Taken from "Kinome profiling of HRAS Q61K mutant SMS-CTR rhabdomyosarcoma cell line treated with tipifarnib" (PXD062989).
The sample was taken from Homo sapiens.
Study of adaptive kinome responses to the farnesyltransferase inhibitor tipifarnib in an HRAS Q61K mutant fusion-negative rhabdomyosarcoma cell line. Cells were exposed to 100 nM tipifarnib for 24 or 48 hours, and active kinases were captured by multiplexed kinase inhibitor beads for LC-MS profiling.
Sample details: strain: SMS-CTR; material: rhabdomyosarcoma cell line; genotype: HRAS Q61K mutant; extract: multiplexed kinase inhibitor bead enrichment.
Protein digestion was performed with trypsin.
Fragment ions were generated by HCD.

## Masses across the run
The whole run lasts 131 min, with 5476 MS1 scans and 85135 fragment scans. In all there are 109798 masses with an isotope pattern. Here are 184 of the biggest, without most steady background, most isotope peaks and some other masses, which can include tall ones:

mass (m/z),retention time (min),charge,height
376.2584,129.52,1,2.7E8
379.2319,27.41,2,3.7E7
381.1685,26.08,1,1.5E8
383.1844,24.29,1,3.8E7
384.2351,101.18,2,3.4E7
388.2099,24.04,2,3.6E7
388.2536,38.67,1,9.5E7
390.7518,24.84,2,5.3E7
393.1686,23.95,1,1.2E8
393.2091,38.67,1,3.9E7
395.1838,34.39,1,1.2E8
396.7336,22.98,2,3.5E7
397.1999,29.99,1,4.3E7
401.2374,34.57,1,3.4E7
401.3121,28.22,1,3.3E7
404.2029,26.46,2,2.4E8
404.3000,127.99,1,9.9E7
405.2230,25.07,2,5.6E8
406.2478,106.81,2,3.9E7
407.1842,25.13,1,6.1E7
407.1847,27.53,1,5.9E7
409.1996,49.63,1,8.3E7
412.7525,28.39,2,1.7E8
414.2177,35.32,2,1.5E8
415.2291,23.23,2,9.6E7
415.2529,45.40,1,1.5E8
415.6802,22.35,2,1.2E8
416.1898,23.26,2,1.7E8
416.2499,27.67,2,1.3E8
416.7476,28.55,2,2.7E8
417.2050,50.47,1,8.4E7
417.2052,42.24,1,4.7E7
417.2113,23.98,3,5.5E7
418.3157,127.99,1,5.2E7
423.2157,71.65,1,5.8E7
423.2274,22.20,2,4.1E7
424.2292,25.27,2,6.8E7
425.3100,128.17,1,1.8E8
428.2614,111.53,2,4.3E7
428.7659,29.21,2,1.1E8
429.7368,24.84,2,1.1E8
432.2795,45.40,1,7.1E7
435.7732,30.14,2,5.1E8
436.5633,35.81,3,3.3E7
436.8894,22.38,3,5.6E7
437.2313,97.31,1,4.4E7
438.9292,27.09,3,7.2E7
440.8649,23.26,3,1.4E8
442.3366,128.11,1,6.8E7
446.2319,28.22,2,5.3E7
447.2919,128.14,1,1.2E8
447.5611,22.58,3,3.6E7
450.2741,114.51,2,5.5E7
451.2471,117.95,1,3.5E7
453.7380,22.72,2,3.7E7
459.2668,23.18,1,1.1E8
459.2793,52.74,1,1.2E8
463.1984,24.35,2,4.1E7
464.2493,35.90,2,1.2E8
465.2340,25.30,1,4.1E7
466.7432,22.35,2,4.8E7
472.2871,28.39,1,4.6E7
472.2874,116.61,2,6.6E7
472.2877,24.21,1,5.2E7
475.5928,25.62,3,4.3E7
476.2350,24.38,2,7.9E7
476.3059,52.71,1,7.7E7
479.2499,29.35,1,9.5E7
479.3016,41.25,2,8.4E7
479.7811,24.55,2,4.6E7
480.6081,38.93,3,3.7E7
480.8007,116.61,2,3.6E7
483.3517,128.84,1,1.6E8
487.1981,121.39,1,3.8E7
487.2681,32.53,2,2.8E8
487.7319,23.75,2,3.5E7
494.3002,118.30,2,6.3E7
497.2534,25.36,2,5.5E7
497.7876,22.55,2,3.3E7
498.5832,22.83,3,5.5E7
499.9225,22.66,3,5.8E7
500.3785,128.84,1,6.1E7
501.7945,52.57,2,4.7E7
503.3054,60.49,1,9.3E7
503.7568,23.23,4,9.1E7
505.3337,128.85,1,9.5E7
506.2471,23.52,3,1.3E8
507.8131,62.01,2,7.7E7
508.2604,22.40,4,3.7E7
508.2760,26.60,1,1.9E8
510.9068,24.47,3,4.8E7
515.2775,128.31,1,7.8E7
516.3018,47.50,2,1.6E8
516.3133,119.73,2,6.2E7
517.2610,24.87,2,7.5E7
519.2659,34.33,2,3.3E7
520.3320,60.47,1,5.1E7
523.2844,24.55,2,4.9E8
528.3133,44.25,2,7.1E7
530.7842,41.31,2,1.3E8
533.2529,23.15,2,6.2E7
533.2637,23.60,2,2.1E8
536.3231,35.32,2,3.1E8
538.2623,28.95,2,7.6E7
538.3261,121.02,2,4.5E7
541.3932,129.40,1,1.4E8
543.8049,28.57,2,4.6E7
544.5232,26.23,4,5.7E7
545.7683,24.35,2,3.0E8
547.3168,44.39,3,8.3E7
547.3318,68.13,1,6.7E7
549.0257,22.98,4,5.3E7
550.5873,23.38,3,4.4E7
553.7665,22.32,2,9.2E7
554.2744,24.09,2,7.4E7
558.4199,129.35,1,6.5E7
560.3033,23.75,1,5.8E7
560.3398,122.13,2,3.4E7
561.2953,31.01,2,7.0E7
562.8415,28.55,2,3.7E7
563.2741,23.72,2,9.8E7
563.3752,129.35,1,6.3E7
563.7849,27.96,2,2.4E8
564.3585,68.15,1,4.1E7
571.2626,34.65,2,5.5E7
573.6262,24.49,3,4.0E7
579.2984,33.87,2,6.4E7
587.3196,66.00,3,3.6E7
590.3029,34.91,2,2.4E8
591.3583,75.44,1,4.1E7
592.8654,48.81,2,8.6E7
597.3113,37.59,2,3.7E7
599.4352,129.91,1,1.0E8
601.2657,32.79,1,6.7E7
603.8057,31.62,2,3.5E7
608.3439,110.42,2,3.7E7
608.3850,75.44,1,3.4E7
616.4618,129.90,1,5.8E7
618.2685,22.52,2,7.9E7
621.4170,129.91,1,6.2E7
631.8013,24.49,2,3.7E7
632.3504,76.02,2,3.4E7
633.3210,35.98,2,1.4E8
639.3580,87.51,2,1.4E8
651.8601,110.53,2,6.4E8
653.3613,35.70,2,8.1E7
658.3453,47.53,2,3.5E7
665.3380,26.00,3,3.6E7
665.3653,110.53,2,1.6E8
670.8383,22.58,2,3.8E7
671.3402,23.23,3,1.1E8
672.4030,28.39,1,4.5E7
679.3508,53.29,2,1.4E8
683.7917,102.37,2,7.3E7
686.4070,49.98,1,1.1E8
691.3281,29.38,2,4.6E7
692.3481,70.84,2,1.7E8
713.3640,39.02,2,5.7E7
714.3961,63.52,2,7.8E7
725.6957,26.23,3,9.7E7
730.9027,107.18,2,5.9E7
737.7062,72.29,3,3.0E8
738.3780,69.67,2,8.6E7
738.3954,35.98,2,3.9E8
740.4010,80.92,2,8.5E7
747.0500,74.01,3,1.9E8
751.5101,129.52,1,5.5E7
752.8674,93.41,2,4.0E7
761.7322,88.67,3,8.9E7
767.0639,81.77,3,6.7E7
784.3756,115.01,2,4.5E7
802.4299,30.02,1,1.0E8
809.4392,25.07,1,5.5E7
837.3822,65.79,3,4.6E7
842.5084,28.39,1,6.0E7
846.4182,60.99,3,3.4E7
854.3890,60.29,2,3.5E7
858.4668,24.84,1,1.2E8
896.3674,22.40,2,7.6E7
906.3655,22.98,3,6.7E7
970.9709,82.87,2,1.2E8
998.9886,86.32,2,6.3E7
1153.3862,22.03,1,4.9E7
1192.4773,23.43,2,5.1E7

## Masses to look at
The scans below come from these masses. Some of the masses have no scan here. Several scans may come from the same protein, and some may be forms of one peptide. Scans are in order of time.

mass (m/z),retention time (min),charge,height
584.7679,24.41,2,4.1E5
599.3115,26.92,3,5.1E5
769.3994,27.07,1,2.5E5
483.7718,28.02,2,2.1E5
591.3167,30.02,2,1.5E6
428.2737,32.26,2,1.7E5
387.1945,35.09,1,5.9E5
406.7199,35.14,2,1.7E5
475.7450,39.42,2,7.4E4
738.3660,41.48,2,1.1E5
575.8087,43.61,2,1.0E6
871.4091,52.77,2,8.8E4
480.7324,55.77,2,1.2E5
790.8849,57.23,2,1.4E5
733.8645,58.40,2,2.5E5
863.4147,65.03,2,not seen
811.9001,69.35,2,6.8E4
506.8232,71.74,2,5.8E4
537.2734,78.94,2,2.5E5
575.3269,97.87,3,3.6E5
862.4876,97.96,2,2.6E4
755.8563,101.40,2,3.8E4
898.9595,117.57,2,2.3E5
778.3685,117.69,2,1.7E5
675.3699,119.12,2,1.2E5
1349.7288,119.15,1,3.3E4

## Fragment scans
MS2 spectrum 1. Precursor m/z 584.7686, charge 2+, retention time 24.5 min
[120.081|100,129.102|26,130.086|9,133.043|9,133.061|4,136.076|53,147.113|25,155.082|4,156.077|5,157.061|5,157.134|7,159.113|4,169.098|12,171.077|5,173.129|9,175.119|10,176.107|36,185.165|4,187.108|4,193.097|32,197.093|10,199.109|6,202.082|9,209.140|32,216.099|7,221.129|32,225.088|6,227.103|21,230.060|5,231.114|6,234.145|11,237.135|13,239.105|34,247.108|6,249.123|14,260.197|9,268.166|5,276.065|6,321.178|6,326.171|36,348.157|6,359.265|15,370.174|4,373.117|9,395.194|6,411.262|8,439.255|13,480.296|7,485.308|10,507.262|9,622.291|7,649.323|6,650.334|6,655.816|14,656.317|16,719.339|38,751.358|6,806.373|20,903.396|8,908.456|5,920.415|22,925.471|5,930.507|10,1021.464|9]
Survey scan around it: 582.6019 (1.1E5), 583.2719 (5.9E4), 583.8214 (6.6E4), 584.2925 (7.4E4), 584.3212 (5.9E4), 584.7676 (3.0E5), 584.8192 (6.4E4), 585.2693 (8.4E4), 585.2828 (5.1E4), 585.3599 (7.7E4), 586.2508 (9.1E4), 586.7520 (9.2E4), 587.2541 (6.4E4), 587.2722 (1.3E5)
Identified fragments: Imm-F 120.081, y6 719.339, a2 221.129, y1-H2O 129.102, y1 147.113, y8 920.415, y7 806.373, b2 249.123, y2 234.145, y9 1021.464, y4 507.262, y1-NH3 130.086, Imm-C(cam) 133.043, int PDC[+57.0215] 373.117, y8-NH3 903.396, y5 622.291, b2-H2O 231.114
Sequence: FTNSPDC[+57.0215]LSK (0.99)
Source protein: Exportin-7 (XPO7, Q9UIA9)

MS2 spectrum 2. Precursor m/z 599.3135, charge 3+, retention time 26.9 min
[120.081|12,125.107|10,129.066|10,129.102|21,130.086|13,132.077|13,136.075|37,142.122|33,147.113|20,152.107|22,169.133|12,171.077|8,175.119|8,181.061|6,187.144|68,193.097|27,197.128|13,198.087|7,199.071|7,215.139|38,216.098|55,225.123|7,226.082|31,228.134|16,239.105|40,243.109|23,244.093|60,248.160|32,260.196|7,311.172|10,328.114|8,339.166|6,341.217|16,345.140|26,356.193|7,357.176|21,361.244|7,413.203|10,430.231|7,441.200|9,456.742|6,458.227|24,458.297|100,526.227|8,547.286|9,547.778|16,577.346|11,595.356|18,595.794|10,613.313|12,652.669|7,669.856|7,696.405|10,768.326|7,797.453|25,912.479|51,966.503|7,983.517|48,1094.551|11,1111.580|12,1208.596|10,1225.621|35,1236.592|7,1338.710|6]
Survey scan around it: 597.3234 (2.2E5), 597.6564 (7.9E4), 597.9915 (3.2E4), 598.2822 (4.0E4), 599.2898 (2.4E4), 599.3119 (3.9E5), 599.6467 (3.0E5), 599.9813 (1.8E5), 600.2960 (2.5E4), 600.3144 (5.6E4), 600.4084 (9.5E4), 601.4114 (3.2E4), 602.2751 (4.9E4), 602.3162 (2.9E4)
Identified fragments: y4 458.297, a2 187.144, int NE 244.093, int TN 216.098, y8 912.479, y9 983.517, b2 215.139, y11 1225.621, y2 248.160, int NE-H2O 226.082, int TNE 345.140, y7 797.453, b4 458.227, int NQ 243.109, int NEI 357.176, y1-H2O 129.102, y1 147.113, y5 595.356, y10-NH3 2+ 547.778, int IN 228.134, y1-NH3 130.086, b2-H2O 197.128, y11 2+ 613.313, y10 1111.580, y10-NH3 1094.551, y5-H2O 577.346, y6 696.405, b3-H2O 311.172, y11-NH3 1208.596, y10-H2O 2+ 547.286, b4-NH3 441.200, int INQ 356.193, a4 430.231, y3 361.244, int TN-H2O 198.087, y12 2+ 669.856, y8 2+ 456.742, y12 1338.710, int NEI-H2O 339.166
Sequence: LTNEINQADTTHPLTK (0.99)
Source protein: Exportin-7 (XPO7, Q9UIA9)

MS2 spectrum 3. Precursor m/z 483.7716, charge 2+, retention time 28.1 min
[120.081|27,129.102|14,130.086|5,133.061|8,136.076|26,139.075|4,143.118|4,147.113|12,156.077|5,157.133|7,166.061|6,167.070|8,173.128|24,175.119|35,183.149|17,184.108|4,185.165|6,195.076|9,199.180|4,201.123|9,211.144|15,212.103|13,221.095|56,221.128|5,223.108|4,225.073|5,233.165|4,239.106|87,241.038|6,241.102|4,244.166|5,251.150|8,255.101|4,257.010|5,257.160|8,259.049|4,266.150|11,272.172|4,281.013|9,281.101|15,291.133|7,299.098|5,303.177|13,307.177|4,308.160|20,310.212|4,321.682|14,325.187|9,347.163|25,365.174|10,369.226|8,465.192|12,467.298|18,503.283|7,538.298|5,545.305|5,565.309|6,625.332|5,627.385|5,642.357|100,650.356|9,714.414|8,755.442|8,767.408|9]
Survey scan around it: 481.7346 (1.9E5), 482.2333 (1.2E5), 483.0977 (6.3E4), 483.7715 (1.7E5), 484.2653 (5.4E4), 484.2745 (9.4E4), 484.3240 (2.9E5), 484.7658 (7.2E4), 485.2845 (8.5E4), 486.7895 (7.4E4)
Identified fragments: y5 642.357, y1 175.119, b3-NH3 308.160, y5 2+ 321.682, b2 212.103, y2 303.177, b2-NH3 195.076, b3 325.187, y6 755.442, y5-NH3 625.332, y4 545.305, a2 184.108, b3-H2O 307.177
Sequence: NPLPLEQR (0.98)
Source protein: Exportin-7 (XPO7, Q9UIA9)

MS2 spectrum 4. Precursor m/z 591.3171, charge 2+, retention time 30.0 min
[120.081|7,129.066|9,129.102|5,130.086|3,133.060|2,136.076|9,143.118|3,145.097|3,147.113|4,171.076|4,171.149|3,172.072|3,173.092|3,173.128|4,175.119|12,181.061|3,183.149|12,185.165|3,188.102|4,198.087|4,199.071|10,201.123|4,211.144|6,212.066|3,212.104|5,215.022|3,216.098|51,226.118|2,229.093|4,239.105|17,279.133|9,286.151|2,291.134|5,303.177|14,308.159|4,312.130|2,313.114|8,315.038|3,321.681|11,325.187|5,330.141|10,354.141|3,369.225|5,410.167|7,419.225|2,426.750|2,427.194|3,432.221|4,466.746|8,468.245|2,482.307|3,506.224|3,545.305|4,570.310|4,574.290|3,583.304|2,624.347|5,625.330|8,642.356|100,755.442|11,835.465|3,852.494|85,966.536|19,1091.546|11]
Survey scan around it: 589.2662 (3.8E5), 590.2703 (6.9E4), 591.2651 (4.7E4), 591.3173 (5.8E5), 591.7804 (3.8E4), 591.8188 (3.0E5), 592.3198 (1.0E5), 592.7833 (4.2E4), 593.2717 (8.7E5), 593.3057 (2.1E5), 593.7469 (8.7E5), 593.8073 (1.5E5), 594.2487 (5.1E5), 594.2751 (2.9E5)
Against scan 3, this peptide measures about 215.09 Da heavier. Shared peaks include scan 3's y1, y2, y4, y5, y5 2+ and y6. Shifted by that mass: that scan's b2 to 427.194 (b4 here).
Identified fragments: y5 642.356, y7 852.494, b2 216.098, y8 966.536, y2 303.177, int PL-CO 183.149, y1 175.119, y5 2+ 321.681, y6 755.442, b3 330.141, b2-NH3 199.071, b3-NH3 313.114, y5-NH3 625.330, b4-NH3 410.167, int PL 211.144, int NPL 325.187, int NP 212.104, y5-H2O 624.347, b2-H2O 198.087, a2 188.102, int NN 229.093, y4 545.305, y3 432.221, y7-NH3 835.465, b4 427.194, y2-NH3 286.151, y7 2+ 426.750, b3-H2O 312.130, int PLEQ 468.245
Sequence: TNNPLPLEQR (0.99)
Source protein: Exportin-7 (XPO7, Q9UIA9)

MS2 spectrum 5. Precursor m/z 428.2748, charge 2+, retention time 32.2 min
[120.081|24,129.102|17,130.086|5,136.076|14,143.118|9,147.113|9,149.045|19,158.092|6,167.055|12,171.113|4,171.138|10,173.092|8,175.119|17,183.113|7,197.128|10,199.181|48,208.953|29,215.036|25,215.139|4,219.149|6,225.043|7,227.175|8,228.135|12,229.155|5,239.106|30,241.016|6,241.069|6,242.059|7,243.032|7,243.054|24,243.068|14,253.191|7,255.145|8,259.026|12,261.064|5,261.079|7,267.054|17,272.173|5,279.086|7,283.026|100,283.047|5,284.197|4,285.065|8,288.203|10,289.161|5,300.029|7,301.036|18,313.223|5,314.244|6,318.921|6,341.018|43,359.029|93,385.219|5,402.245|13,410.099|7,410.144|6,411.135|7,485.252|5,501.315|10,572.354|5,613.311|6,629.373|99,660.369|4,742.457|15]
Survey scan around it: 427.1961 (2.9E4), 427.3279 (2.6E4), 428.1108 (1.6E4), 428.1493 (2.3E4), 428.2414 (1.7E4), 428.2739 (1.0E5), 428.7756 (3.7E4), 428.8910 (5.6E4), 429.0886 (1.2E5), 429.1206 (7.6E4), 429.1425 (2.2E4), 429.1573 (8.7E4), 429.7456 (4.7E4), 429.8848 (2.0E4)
Identified fragments: y7 629.373, a2 199.181, y1 175.119, y8 742.457, y4 402.245, int GAV 228.135, y5 501.315, b2 227.175, y1-NH3 158.092, y6 572.354, y4-NH3 385.219, y3 289.161, b3 284.197
Sequence: IIGAVIGGR (0.99)
Source protein: Exportin-7 (XPO7, Q9UIA9)

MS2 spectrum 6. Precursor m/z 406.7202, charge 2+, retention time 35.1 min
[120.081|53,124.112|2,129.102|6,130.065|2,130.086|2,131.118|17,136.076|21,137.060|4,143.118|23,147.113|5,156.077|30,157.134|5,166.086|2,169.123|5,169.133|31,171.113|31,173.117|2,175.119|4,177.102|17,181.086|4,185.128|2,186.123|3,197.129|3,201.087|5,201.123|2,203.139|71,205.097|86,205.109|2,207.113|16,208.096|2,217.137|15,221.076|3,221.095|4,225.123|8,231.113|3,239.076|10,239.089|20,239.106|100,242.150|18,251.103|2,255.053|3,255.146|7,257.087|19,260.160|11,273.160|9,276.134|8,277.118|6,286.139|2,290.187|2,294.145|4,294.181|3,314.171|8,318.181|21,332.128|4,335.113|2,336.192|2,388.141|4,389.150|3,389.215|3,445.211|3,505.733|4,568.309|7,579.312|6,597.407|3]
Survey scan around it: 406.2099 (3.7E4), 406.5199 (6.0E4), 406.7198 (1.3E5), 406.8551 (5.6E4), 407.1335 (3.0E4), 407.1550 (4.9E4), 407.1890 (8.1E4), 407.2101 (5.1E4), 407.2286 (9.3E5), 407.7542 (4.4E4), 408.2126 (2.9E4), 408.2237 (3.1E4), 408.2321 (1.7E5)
Identified fragments: y1 156.077, a2 217.137, y2 255.146, y5 568.309, b4 445.211
Sequence: LMAELVH (0.50)
Source protein: Exportin-7 (XPO7, Q9UIA9), if the peptide is right

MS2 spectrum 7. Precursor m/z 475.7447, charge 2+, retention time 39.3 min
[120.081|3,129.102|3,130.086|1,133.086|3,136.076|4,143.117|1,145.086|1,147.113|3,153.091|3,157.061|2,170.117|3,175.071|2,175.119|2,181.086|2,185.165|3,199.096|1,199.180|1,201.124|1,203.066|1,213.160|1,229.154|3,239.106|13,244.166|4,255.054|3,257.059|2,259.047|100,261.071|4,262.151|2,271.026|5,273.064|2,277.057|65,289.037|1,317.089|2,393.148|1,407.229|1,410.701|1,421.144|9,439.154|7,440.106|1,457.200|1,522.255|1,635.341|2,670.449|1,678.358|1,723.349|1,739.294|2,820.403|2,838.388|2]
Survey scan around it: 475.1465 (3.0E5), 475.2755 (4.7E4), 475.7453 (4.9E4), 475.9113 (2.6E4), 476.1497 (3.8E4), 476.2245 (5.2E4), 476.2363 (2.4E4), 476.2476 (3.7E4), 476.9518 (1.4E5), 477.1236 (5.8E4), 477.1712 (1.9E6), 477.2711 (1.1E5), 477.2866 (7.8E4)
Identified fragments: Imm-Y 136.076, y2 244.166, y1-H2O 129.102, y1 147.113, a2 175.071, y5 635.341, y1-NH3 130.086, b2 203.066, y4 522.255, y3 407.229
Sequence: SDLLDYPK (0.90)
Source protein: Exportin-7 (XPO7, Q9UIA9)

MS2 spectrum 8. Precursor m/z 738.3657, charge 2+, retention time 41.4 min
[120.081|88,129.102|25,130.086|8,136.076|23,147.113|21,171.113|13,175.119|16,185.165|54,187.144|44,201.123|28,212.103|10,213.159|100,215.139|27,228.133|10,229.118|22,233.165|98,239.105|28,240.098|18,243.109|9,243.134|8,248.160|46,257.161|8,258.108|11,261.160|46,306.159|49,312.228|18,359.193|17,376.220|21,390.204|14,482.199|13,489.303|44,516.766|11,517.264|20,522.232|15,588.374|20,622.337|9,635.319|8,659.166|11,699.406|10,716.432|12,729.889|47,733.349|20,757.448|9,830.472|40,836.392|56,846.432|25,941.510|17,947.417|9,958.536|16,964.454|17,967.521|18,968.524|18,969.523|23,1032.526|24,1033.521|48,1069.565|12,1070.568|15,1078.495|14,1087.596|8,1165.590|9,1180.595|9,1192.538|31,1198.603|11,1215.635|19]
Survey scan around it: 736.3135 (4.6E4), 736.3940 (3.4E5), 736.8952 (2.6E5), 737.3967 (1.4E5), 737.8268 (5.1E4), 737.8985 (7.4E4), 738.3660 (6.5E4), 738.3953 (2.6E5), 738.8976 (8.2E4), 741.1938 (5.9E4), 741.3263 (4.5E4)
Identified fragments: y7 836.392, y2 306.159, y10 1192.538, y8 964.454, y1 175.119, y4 522.232, y9 1078.495, b2 171.113, b6-H2O 622.337, y8-NH3 947.417, y5 635.319
Sequence: LGINNQSNLTDMR (0.99)
Source protein: Exportin-7 (XPO7, Q9UIA9)

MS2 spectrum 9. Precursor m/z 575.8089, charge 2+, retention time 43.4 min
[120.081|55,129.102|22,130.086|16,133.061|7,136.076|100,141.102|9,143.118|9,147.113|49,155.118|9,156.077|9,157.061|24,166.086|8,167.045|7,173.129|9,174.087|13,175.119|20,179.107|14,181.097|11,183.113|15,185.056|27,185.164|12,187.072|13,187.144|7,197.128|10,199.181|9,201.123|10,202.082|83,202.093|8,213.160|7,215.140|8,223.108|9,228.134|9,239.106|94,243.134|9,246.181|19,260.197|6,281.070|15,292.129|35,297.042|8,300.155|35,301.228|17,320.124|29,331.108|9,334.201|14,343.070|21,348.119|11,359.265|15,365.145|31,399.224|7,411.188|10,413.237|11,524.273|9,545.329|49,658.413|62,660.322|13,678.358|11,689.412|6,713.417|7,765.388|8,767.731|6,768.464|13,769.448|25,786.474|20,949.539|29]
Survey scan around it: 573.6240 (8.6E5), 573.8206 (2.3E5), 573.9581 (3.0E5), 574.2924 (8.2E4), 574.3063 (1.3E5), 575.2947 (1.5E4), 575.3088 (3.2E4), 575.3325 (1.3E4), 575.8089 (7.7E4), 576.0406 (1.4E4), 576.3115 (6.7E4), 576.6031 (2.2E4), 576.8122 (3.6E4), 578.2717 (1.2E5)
Identified fragments: Imm-Y 136.076, b2 202.082, y6 658.413, y5 545.329, y1 147.113, int YQ 292.129, int LGE 300.155, b3 365.145, y8 949.539, b2-NH3 185.056, y7-NH3 769.448, y1-H2O 129.102, y7 786.474, y2 246.181, y1-NH3 130.086, y3 359.265, int GE 187.072, a2 174.087, y7-H2O 768.464, int LV-CO 185.164, int LGEL 413.237, b3-NH3 348.119, int EL 243.134, int EL-CO 215.140, int LV 213.160, int GELV 399.224
Sequence: SNYQLGELVK (0.99)
Source protein: Exportin-7 (XPO7, Q9UIA9)

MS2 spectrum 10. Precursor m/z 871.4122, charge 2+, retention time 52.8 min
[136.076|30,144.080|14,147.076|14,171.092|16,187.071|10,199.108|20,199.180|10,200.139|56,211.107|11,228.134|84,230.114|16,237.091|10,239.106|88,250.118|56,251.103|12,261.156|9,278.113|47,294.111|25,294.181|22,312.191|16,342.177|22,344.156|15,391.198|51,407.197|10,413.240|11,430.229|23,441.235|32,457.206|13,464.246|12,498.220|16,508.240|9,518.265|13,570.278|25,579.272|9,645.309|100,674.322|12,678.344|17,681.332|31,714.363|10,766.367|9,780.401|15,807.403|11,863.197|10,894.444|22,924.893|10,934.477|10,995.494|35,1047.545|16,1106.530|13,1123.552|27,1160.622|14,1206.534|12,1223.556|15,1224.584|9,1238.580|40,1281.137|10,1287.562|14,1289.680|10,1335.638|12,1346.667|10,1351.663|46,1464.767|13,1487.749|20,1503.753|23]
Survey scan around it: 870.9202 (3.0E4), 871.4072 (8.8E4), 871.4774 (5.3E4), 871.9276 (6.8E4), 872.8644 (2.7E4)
Identified fragments: b2 228.134, a2 200.139, y2 294.111, b3 342.177, y2-CH4SO 230.114, y1 147.076, y11 1287.562, b12 1335.638, b2-NH3 211.107, y6 714.363, y3 407.197
Sequence: NLNLNDESQHGLLM[+15.9949]Q (0.99)
Source protein: Exportin-7 (XPO7, Q9UIA9)

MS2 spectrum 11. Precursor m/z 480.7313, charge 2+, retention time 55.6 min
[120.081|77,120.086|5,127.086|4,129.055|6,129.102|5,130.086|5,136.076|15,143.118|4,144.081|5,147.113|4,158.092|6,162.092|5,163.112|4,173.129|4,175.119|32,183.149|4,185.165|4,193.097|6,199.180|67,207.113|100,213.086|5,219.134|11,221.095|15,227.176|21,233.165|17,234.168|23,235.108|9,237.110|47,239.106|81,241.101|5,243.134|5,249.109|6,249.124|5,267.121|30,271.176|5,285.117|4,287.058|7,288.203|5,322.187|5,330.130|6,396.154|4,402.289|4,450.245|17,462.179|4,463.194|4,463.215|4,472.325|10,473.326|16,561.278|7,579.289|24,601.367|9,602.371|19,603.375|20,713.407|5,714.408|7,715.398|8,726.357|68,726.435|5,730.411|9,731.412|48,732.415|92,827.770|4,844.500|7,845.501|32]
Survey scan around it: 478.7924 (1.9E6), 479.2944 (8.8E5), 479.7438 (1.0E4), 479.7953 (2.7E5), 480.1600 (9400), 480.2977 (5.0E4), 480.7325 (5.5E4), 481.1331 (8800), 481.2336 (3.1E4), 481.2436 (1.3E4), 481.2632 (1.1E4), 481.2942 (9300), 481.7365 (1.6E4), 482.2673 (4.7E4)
Identified fragments: a2 207.113, Imm-F 120.081, y5 726.357, y1 175.119, y4 579.289, y3 450.245, b2 235.108, y4-H2O 561.278, y1-NH3 158.092, y2 322.187
Sequence: SFFEQFR (0.99)
Source protein: Exportin-7 (XPO7, Q9UIA9)

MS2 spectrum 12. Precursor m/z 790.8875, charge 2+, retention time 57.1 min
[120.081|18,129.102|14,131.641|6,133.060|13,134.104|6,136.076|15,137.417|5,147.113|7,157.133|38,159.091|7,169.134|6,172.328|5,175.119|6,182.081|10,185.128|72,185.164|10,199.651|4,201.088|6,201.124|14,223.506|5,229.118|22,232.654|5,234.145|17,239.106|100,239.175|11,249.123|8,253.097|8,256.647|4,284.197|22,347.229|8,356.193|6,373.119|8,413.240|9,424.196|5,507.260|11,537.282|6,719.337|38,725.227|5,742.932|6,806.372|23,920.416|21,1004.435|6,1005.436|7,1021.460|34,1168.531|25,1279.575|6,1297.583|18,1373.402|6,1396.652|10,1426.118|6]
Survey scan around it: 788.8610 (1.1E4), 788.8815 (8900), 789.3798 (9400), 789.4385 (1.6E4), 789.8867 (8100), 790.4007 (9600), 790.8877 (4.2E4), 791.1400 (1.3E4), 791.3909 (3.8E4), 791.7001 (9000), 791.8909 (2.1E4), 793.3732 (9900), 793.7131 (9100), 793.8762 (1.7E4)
Compared with scan 1, this peptide measures about 412.24 Da heavier. Shared peaks include scan 1's y1, y2, y4, y6, y7, y8 and y9.
Identified fragments: b2 185.128, a2 157.133, y6 719.337, y9 1021.460, y10 1168.531, y7 806.372, b3 284.197, int VE 229.118, y8 920.416, y11 1297.583, Imm-F 120.081, y2 234.145, int LS 201.124, y1-H2O 129.102, y4 507.260, y12 1396.652, b4 413.240, int FT 249.123, int PDC[+57.0215] 373.119, y3 347.229, y1 147.113, y9-NH3 M+1 1005.436, y11-H2O 1279.575, y9-NH3 1004.435
Sequence: ALVEFTNSPDC[+57.0215]LSK (0.99)
Source protein: Exportin-7 (XPO7, Q9UIA9)

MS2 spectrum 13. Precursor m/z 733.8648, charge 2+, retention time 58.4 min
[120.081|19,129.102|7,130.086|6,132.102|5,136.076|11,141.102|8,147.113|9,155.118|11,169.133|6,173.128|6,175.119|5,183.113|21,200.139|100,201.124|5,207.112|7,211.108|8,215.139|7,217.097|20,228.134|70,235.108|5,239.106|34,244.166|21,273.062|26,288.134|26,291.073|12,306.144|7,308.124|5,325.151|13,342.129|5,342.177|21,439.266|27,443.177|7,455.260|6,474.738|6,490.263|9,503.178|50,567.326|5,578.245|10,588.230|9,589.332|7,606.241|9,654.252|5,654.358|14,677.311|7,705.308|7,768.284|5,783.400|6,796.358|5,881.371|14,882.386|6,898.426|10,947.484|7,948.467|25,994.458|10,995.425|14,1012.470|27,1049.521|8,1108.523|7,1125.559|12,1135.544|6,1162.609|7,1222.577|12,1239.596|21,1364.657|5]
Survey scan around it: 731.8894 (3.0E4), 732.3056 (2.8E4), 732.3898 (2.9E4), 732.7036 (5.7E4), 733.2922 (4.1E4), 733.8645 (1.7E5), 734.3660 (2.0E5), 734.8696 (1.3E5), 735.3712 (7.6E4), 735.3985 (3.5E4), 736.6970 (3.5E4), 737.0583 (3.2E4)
Relative to scan 10, the neutral mass is about 275.09 Da lighter. Recurring here: that scan's b2 and b3. Moved by the same mass: scan 10's y3 to 132.102 (y1 here), y6 to 439.266 (y4 here), y11 to 1012.470 (y9 here).
Identified fragments: a2 200.139, b2 228.134, y9 1012.470, y4 439.266, b3 342.177, y11 1239.596, y6 654.358, b3-NH3 325.151, y10 1125.559, y11-NH3 1222.577, y9-H2O 994.458, y8 898.426, b2-NH3 211.108, y10-NH3 1108.523, y7 783.400, b4 455.260, y1 132.102, y5 567.326
Sequence: NLNLNDESQHGLL (0.99)
Source protein: Exportin-7 (XPO7, Q9UIA9)

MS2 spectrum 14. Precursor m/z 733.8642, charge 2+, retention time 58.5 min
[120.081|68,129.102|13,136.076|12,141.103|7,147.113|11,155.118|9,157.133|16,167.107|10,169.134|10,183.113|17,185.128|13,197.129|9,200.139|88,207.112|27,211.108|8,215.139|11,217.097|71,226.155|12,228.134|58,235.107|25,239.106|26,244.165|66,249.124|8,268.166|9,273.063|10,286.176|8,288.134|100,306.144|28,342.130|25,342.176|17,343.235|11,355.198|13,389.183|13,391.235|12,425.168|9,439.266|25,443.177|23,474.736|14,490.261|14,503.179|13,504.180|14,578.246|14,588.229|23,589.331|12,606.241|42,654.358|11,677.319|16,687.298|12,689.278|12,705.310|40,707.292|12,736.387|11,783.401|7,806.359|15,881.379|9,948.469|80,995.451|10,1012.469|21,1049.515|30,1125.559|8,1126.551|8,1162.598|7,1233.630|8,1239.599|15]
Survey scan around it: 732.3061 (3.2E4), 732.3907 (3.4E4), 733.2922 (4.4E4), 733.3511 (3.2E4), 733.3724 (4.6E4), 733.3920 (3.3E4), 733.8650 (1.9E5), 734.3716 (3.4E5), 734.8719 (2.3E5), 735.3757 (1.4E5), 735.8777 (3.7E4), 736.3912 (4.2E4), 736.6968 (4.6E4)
The same precursor as scan 13 and at about the same time. The peaks in common include scan 13's b2, b3, y4, y6, y7, y9, y10 and y11.
Identified fragments: a2 200.139, b2 228.134, y4 439.266, y9 1012.469, b3 342.176, y11 1239.599, y6 654.358, y9-NH3 995.451, y10 1125.559, b2-NH3 211.108, y7 783.401
Sequence: NLNLNDESQHGLL (0.99)
Source protein: Exportin-7 (XPO7, Q9UIA9)

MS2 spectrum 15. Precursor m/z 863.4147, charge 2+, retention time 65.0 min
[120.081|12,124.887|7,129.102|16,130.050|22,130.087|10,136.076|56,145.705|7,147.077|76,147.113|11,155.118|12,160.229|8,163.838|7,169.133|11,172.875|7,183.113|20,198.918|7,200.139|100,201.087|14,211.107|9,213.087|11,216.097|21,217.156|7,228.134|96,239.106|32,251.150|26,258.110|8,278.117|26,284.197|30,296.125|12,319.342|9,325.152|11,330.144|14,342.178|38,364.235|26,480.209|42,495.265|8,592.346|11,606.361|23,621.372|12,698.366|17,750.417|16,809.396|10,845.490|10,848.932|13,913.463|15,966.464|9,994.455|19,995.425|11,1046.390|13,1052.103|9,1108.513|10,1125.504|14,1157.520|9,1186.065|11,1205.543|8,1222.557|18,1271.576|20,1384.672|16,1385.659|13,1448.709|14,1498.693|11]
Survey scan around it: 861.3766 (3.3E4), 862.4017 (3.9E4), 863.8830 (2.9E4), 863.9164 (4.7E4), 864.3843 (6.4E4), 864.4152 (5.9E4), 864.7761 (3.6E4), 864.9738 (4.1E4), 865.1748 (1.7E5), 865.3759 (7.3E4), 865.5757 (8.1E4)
Relative to scan 10, this peptide measures about 15.99 Da lighter. Shared peaks include scan 10's b2, b3 and y1. Moved by the same mass: scan 10's y2 to 278.117, y6 to 698.366, y11 to 1271.576.
Identified fragments: a2 200.139, b2 228.134, y1 147.077, b3 342.178, int GLL 284.197, y2 278.117, y1-NH3 130.050, int SQ 216.097, y11 1271.576, b11 1222.557, y6 698.366, y12 1384.672, y8 913.463, b13 1448.709, y13 1498.693, b3-NH3 325.152, y7-NH3 809.396, b2-NH3 211.107, y10 1157.520
Sequence: NLNLNDESQHGLLMQ (0.99)
Source protein: Exportin-7 (XPO7, Q9UIA9)

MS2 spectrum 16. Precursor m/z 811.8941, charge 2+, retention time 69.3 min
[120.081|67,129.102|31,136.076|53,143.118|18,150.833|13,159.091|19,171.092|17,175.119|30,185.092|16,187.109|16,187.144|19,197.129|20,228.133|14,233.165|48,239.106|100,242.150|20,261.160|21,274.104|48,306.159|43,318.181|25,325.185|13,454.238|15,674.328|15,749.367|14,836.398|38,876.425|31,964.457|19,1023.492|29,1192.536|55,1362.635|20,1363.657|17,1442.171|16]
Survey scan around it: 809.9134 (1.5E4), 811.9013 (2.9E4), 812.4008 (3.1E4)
Compared with scan 8, this peptide measures about 147.06 Da heavier. Recurring here: scan 8's y1, y2, y7, y8 and y10.
Identified fragments: Imm-F 120.081, y10 1192.536, a2 233.165, y2 306.159, y7 836.398, y1 175.119, b3 318.181, b2 261.160, y12 1362.635, y8 964.457, int IN 228.133, y6 749.367
Sequence: FLGINNQSNLTDMR (0.90)
Source protein: Exportin-7 (XPO7, Q9UIA9)

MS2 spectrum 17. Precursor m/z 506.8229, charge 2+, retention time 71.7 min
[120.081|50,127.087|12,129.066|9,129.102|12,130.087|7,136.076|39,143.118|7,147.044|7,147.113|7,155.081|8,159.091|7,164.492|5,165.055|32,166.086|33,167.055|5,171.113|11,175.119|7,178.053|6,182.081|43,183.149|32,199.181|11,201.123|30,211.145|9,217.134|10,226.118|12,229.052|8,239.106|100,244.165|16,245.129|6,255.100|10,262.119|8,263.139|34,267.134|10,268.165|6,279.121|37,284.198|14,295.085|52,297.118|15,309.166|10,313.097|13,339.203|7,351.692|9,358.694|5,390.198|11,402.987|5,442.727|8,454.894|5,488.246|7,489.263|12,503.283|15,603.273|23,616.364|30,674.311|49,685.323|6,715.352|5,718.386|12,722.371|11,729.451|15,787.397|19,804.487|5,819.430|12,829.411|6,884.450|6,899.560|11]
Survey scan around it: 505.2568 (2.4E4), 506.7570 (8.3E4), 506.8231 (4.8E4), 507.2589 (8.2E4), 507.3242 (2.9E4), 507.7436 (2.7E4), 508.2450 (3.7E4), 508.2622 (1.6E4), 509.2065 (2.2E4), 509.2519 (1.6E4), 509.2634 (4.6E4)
Identified fragments: y5 616.364, y4 503.283, y6 729.451, b3 284.198, y1-H2O 129.102, y8 899.560, y3 390.198, b2 171.113, a2 143.118, y1 147.113, y1-NH3 130.087
Sequence: LGLILLNEK (0.90)
Source protein: Exportin-7 (XPO7, Q9UIA9) (or a close relative)

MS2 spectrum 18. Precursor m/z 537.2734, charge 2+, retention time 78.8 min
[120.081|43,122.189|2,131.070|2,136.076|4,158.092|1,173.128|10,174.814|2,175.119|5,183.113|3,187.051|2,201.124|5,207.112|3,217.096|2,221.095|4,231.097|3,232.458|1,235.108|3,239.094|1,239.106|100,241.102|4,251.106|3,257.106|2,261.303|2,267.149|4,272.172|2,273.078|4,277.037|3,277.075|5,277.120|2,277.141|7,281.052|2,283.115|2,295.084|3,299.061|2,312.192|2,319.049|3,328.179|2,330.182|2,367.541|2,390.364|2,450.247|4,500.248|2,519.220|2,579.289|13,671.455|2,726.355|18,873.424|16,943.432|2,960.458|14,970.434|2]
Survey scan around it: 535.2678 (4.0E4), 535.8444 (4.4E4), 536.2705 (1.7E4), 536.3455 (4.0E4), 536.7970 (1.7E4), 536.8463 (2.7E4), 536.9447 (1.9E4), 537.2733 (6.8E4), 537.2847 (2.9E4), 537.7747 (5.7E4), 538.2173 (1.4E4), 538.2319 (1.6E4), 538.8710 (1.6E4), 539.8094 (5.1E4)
Against scan 11, the neutral mass is about 113.08 Da heavier. Shared peaks include scan 11's y1, y3, y4 and y5.
Identified fragments: Imm-F 120.081, y5 726.355, y6 873.424, y7 960.458, y4 579.289, a2 173.128, y1 175.119, b2 201.124, y3 450.247, int SF-CO 207.112, b2-H2O 183.113, int SF 235.108, y7-NH3 943.432, b3-H2O 330.182, int SF-H2O 217.096, int FE 277.120, y1-NH3 158.092
Sequence: LSFFEQFR (0.99)
Source protein: Exportin-7 (XPO7, Q9UIA9)

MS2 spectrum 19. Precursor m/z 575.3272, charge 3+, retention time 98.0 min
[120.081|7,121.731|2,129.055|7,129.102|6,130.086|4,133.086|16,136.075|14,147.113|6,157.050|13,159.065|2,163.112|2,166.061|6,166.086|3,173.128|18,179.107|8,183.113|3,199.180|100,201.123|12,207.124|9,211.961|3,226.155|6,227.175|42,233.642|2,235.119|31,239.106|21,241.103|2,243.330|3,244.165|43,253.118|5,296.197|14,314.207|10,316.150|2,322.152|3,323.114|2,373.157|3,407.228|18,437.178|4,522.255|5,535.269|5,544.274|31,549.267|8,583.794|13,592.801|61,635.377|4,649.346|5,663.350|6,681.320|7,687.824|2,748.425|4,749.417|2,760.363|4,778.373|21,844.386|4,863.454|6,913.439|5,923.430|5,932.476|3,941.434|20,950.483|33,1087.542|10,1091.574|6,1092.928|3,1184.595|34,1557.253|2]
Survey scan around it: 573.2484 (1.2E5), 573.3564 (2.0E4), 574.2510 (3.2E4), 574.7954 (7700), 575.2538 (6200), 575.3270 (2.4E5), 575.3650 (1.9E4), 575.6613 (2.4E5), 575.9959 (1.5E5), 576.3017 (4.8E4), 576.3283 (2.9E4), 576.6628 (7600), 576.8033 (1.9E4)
Against scan 7, this peptide measures about 773.48 Da heavier. Recurring here: that scan's y1, y2, y3 and y4.
Identified fragments: a2 199.180, y10 2+ 592.801, y2 244.165, b2 227.175, y10 1184.595, y8 950.483, y9 2+ 544.274, int PH 235.119, int LS-CO 173.128, y3 407.228, int LLS-H2O 296.197, Imm-Y 136.075, y10-H2O 2+ 583.794, int LS 201.123, y9 1087.542, int LLS 314.207, int PH-CO 207.124, y2-H2O 226.155, y1-H2O 129.102, y7 863.454, y1 147.113, int PHSDLL 663.350, y4 522.255, y11 2+ 649.346, y4-NH3 2+ 253.118, y9-H2O 2+ 535.269, int PHSD 437.178, y1-NH3 130.086, y6 748.425, int LS-H2O 183.113, int PHS 322.152, y8-H2O 932.476, int SDL 316.150
Sequence: LLLSIPHSDLLDYPK (0.95)
Source protein: Exportin-7 (XPO7, Q9UIA9)

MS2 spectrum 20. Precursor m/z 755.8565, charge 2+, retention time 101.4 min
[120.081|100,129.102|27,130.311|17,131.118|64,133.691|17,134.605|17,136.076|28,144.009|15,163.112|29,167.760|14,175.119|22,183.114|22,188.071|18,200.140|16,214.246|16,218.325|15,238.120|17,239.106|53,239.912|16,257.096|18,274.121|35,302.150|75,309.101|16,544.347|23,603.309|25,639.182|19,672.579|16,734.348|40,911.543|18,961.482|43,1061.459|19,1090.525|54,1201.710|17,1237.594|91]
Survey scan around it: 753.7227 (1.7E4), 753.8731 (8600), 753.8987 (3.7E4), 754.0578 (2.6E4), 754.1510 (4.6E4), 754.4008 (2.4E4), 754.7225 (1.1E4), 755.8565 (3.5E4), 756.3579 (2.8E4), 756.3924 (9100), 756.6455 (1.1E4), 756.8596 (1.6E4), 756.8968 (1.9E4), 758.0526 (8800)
Identified fragments: Imm-F 120.081, y10 1237.594, y9 1090.525, y8 961.482, y6 734.348, b2 274.121, y5 603.309, y1 175.119
Sequence: LC[+57.0215]FENLMEGIER (0.99)
Source protein: Exportin-7 (XPO7, Q9UIA9)

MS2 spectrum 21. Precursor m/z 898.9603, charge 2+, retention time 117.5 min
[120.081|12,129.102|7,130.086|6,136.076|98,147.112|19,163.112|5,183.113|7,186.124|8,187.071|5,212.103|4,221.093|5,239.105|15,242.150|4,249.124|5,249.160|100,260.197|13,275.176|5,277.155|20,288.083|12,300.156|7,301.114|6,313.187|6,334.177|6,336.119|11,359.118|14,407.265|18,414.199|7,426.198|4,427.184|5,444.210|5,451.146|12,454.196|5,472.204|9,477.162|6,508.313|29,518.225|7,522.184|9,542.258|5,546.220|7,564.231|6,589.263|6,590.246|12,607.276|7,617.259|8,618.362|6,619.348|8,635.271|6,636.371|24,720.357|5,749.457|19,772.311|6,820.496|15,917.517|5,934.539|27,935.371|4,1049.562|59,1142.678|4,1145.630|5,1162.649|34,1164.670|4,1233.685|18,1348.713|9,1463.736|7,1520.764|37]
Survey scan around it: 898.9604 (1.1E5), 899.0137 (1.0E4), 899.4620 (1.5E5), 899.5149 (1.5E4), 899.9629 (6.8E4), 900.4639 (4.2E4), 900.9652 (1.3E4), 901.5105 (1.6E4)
Identified fragments: a2 249.160, Imm-Y 136.076, y9 1049.562, y14 1520.764, y10 1162.649, y4 508.313, y8 934.539, y5 636.371, b2 277.155, y6 749.457, y1 147.112, y11 1233.685, y3 407.265, y7 820.496, int GDDA 359.118, y2 260.197, int GDD 288.083, int YGDD 451.146, Imm-F 120.081, int YGD 336.119, y12 1348.713, y5-NH3 619.348, b6-H2O 617.259, b5-H2O 546.220, y13 1463.736, int DAL 300.156, a6 607.276, int ALDN 414.199, y1-H2O 129.102, b3 334.177, y1-NH3 130.086, b5 564.231, int DNA 301.114, b6 635.271, int ALQ 313.187, y5-H2O 618.362, int YG 221.093, int TF 249.124, y10-NH3 1145.630, int DA 187.071, y8-NH3 917.517, int LQ 242.150
Sequence: LYGDDALDNALQTFIK (0.99)
Source protein: Exportin-7 (XPO7, Q9UIA9)

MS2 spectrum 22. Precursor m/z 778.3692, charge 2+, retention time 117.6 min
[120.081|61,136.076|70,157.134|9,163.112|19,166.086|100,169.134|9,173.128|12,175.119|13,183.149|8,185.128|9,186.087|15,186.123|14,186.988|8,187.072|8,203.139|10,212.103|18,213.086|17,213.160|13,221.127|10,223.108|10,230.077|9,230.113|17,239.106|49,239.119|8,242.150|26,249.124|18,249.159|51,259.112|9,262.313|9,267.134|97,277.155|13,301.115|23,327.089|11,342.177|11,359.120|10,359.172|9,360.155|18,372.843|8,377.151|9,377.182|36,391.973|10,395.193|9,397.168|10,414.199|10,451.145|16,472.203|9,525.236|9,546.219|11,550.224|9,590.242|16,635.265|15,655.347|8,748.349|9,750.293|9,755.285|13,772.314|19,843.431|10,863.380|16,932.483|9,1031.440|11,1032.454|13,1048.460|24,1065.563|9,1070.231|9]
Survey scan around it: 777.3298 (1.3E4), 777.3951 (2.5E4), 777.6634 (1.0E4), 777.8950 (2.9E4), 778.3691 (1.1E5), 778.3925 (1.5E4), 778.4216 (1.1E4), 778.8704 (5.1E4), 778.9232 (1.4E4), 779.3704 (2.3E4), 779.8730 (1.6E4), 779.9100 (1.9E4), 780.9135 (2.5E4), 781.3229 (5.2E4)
Against scan 21, this peptide measures about 241.18 Da lighter. Recurring here: that scan's b2 and b6. Moved by the same mass: scan 21's y3 to 166.086 (y1 here), y4 to 267.134 (y2 here), y5 to 395.193 (y3 here).
Identified fragments: y1 166.086, y2 267.134, Imm-Y 136.076, Imm-F 120.081, a2 249.159, y3-H2O 377.182, int LQ 242.150, b10 1048.460, int DNA 301.115, y2-H2O 249.124, int QT-H2O 212.103, int QT 230.113, b8 863.380, int YGDD 451.145, int NA 186.087, b6 635.265, b2 277.155, b5-H2O 546.219, b10-NH3 1031.440, int GDDA 359.120, int ALDN 414.199, int AL 185.128, int AL-CO 157.134, b7 748.349, int DN 230.077, y3 395.193, int DA 187.072
Sequence: LYGDDALDNALQTF (0.99)
Source protein: Exportin-7 (XPO7, Q9UIA9)

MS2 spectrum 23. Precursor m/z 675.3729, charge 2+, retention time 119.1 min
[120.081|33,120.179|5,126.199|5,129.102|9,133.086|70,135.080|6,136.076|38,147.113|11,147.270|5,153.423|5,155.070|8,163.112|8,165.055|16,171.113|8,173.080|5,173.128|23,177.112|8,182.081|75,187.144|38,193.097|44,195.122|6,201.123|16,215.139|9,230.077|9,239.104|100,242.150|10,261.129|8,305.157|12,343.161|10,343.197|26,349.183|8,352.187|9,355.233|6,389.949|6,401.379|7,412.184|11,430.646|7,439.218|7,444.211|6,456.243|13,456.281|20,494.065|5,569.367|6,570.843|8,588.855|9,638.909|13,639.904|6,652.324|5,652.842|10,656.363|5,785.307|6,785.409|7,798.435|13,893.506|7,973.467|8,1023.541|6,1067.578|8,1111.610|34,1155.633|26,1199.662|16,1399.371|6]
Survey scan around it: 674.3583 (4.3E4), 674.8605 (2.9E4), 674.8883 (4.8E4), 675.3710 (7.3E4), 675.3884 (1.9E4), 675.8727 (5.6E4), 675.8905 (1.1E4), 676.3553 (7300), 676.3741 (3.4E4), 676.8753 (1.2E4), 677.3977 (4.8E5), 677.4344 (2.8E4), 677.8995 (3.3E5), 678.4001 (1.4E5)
Identified fragments: y2 239.104, y1 182.081, Imm-Y 136.076, a2 187.144, b3 343.197, b4 456.281, b7 798.435, int LLND 456.243, int LND 343.161, b2 215.139, y3 352.187, b8-H2O 893.506, y4 439.218, int LQL 355.233, b5 569.367
Sequence: TLQLLNDLSIGY (0.90)
Source protein: Exportin-7 (XPO7, Q9UIA9)

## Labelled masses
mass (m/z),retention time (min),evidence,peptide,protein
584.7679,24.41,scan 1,FTNSPDC[+57.0215]LSK,XPO7
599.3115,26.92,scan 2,LTNEINQADTTHPLTK,XPO7
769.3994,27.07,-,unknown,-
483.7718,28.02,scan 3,NPLPLEQR,XPO7
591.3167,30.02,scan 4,TNNPLPLEQR,XPO7
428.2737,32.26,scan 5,IIGAVIGGR,XPO7
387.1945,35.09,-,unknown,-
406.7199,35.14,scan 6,LMAELVH (only a guess),"XPO7, if the peptide is right"
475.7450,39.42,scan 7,SDLLDYPK,XPO7
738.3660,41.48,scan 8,LGINNQSNLTDMR,XPO7
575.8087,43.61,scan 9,SNYQLGELVK,XPO7
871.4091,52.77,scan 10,NLNLNDESQHGLLM[+15.9949]Q,XPO7
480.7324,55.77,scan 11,SFFEQFR,XPO7
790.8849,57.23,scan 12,ALVEFTNSPDC[+57.0215]LSK,XPO7
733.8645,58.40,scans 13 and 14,NLNLNDESQHGLL,XPO7
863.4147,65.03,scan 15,NLNLNDESQHGLLMQ,XPO7
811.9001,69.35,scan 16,FLGINNQSNLTDMR,XPO7
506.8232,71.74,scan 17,LGLILLNEK,XPO7 (or a close relative)
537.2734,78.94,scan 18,LSFFEQFR,XPO7
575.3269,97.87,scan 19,LLLSIPHSDLLDYPK,XPO7
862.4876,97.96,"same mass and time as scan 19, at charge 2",LLLSIPHSDLLDYPK,XPO7
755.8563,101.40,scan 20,LC[+57.0215]FENLMEGIER,XPO7
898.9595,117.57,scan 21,LYGDDALDNALQTFIK,XPO7
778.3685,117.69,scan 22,LYGDDALDNALQTF,XPO7
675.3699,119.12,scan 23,TLQLLNDLSIGY,XPO7
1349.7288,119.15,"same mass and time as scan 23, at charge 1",TLQLLNDLSIGY,XPO7

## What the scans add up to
- Scans 1, 2, 3, 4, 5, 7, 8, 9, 10, 11, 12, 13, 14, 15, 16, 17, 18, 19, 20, 21, 22 and 23: 20 peptides of Exportin-7 (XPO7, Q9UIA9). These scans cover residues 33-46, 74-83, 158-173, 204-218, 339-348, 499-507, 551-558, 613-624, 650-663, 855-885, 1006-1014 and 1037-1048 of its 1087 residues. 1 of the peptides could also come from a close relative. Scan 6 may belong here too.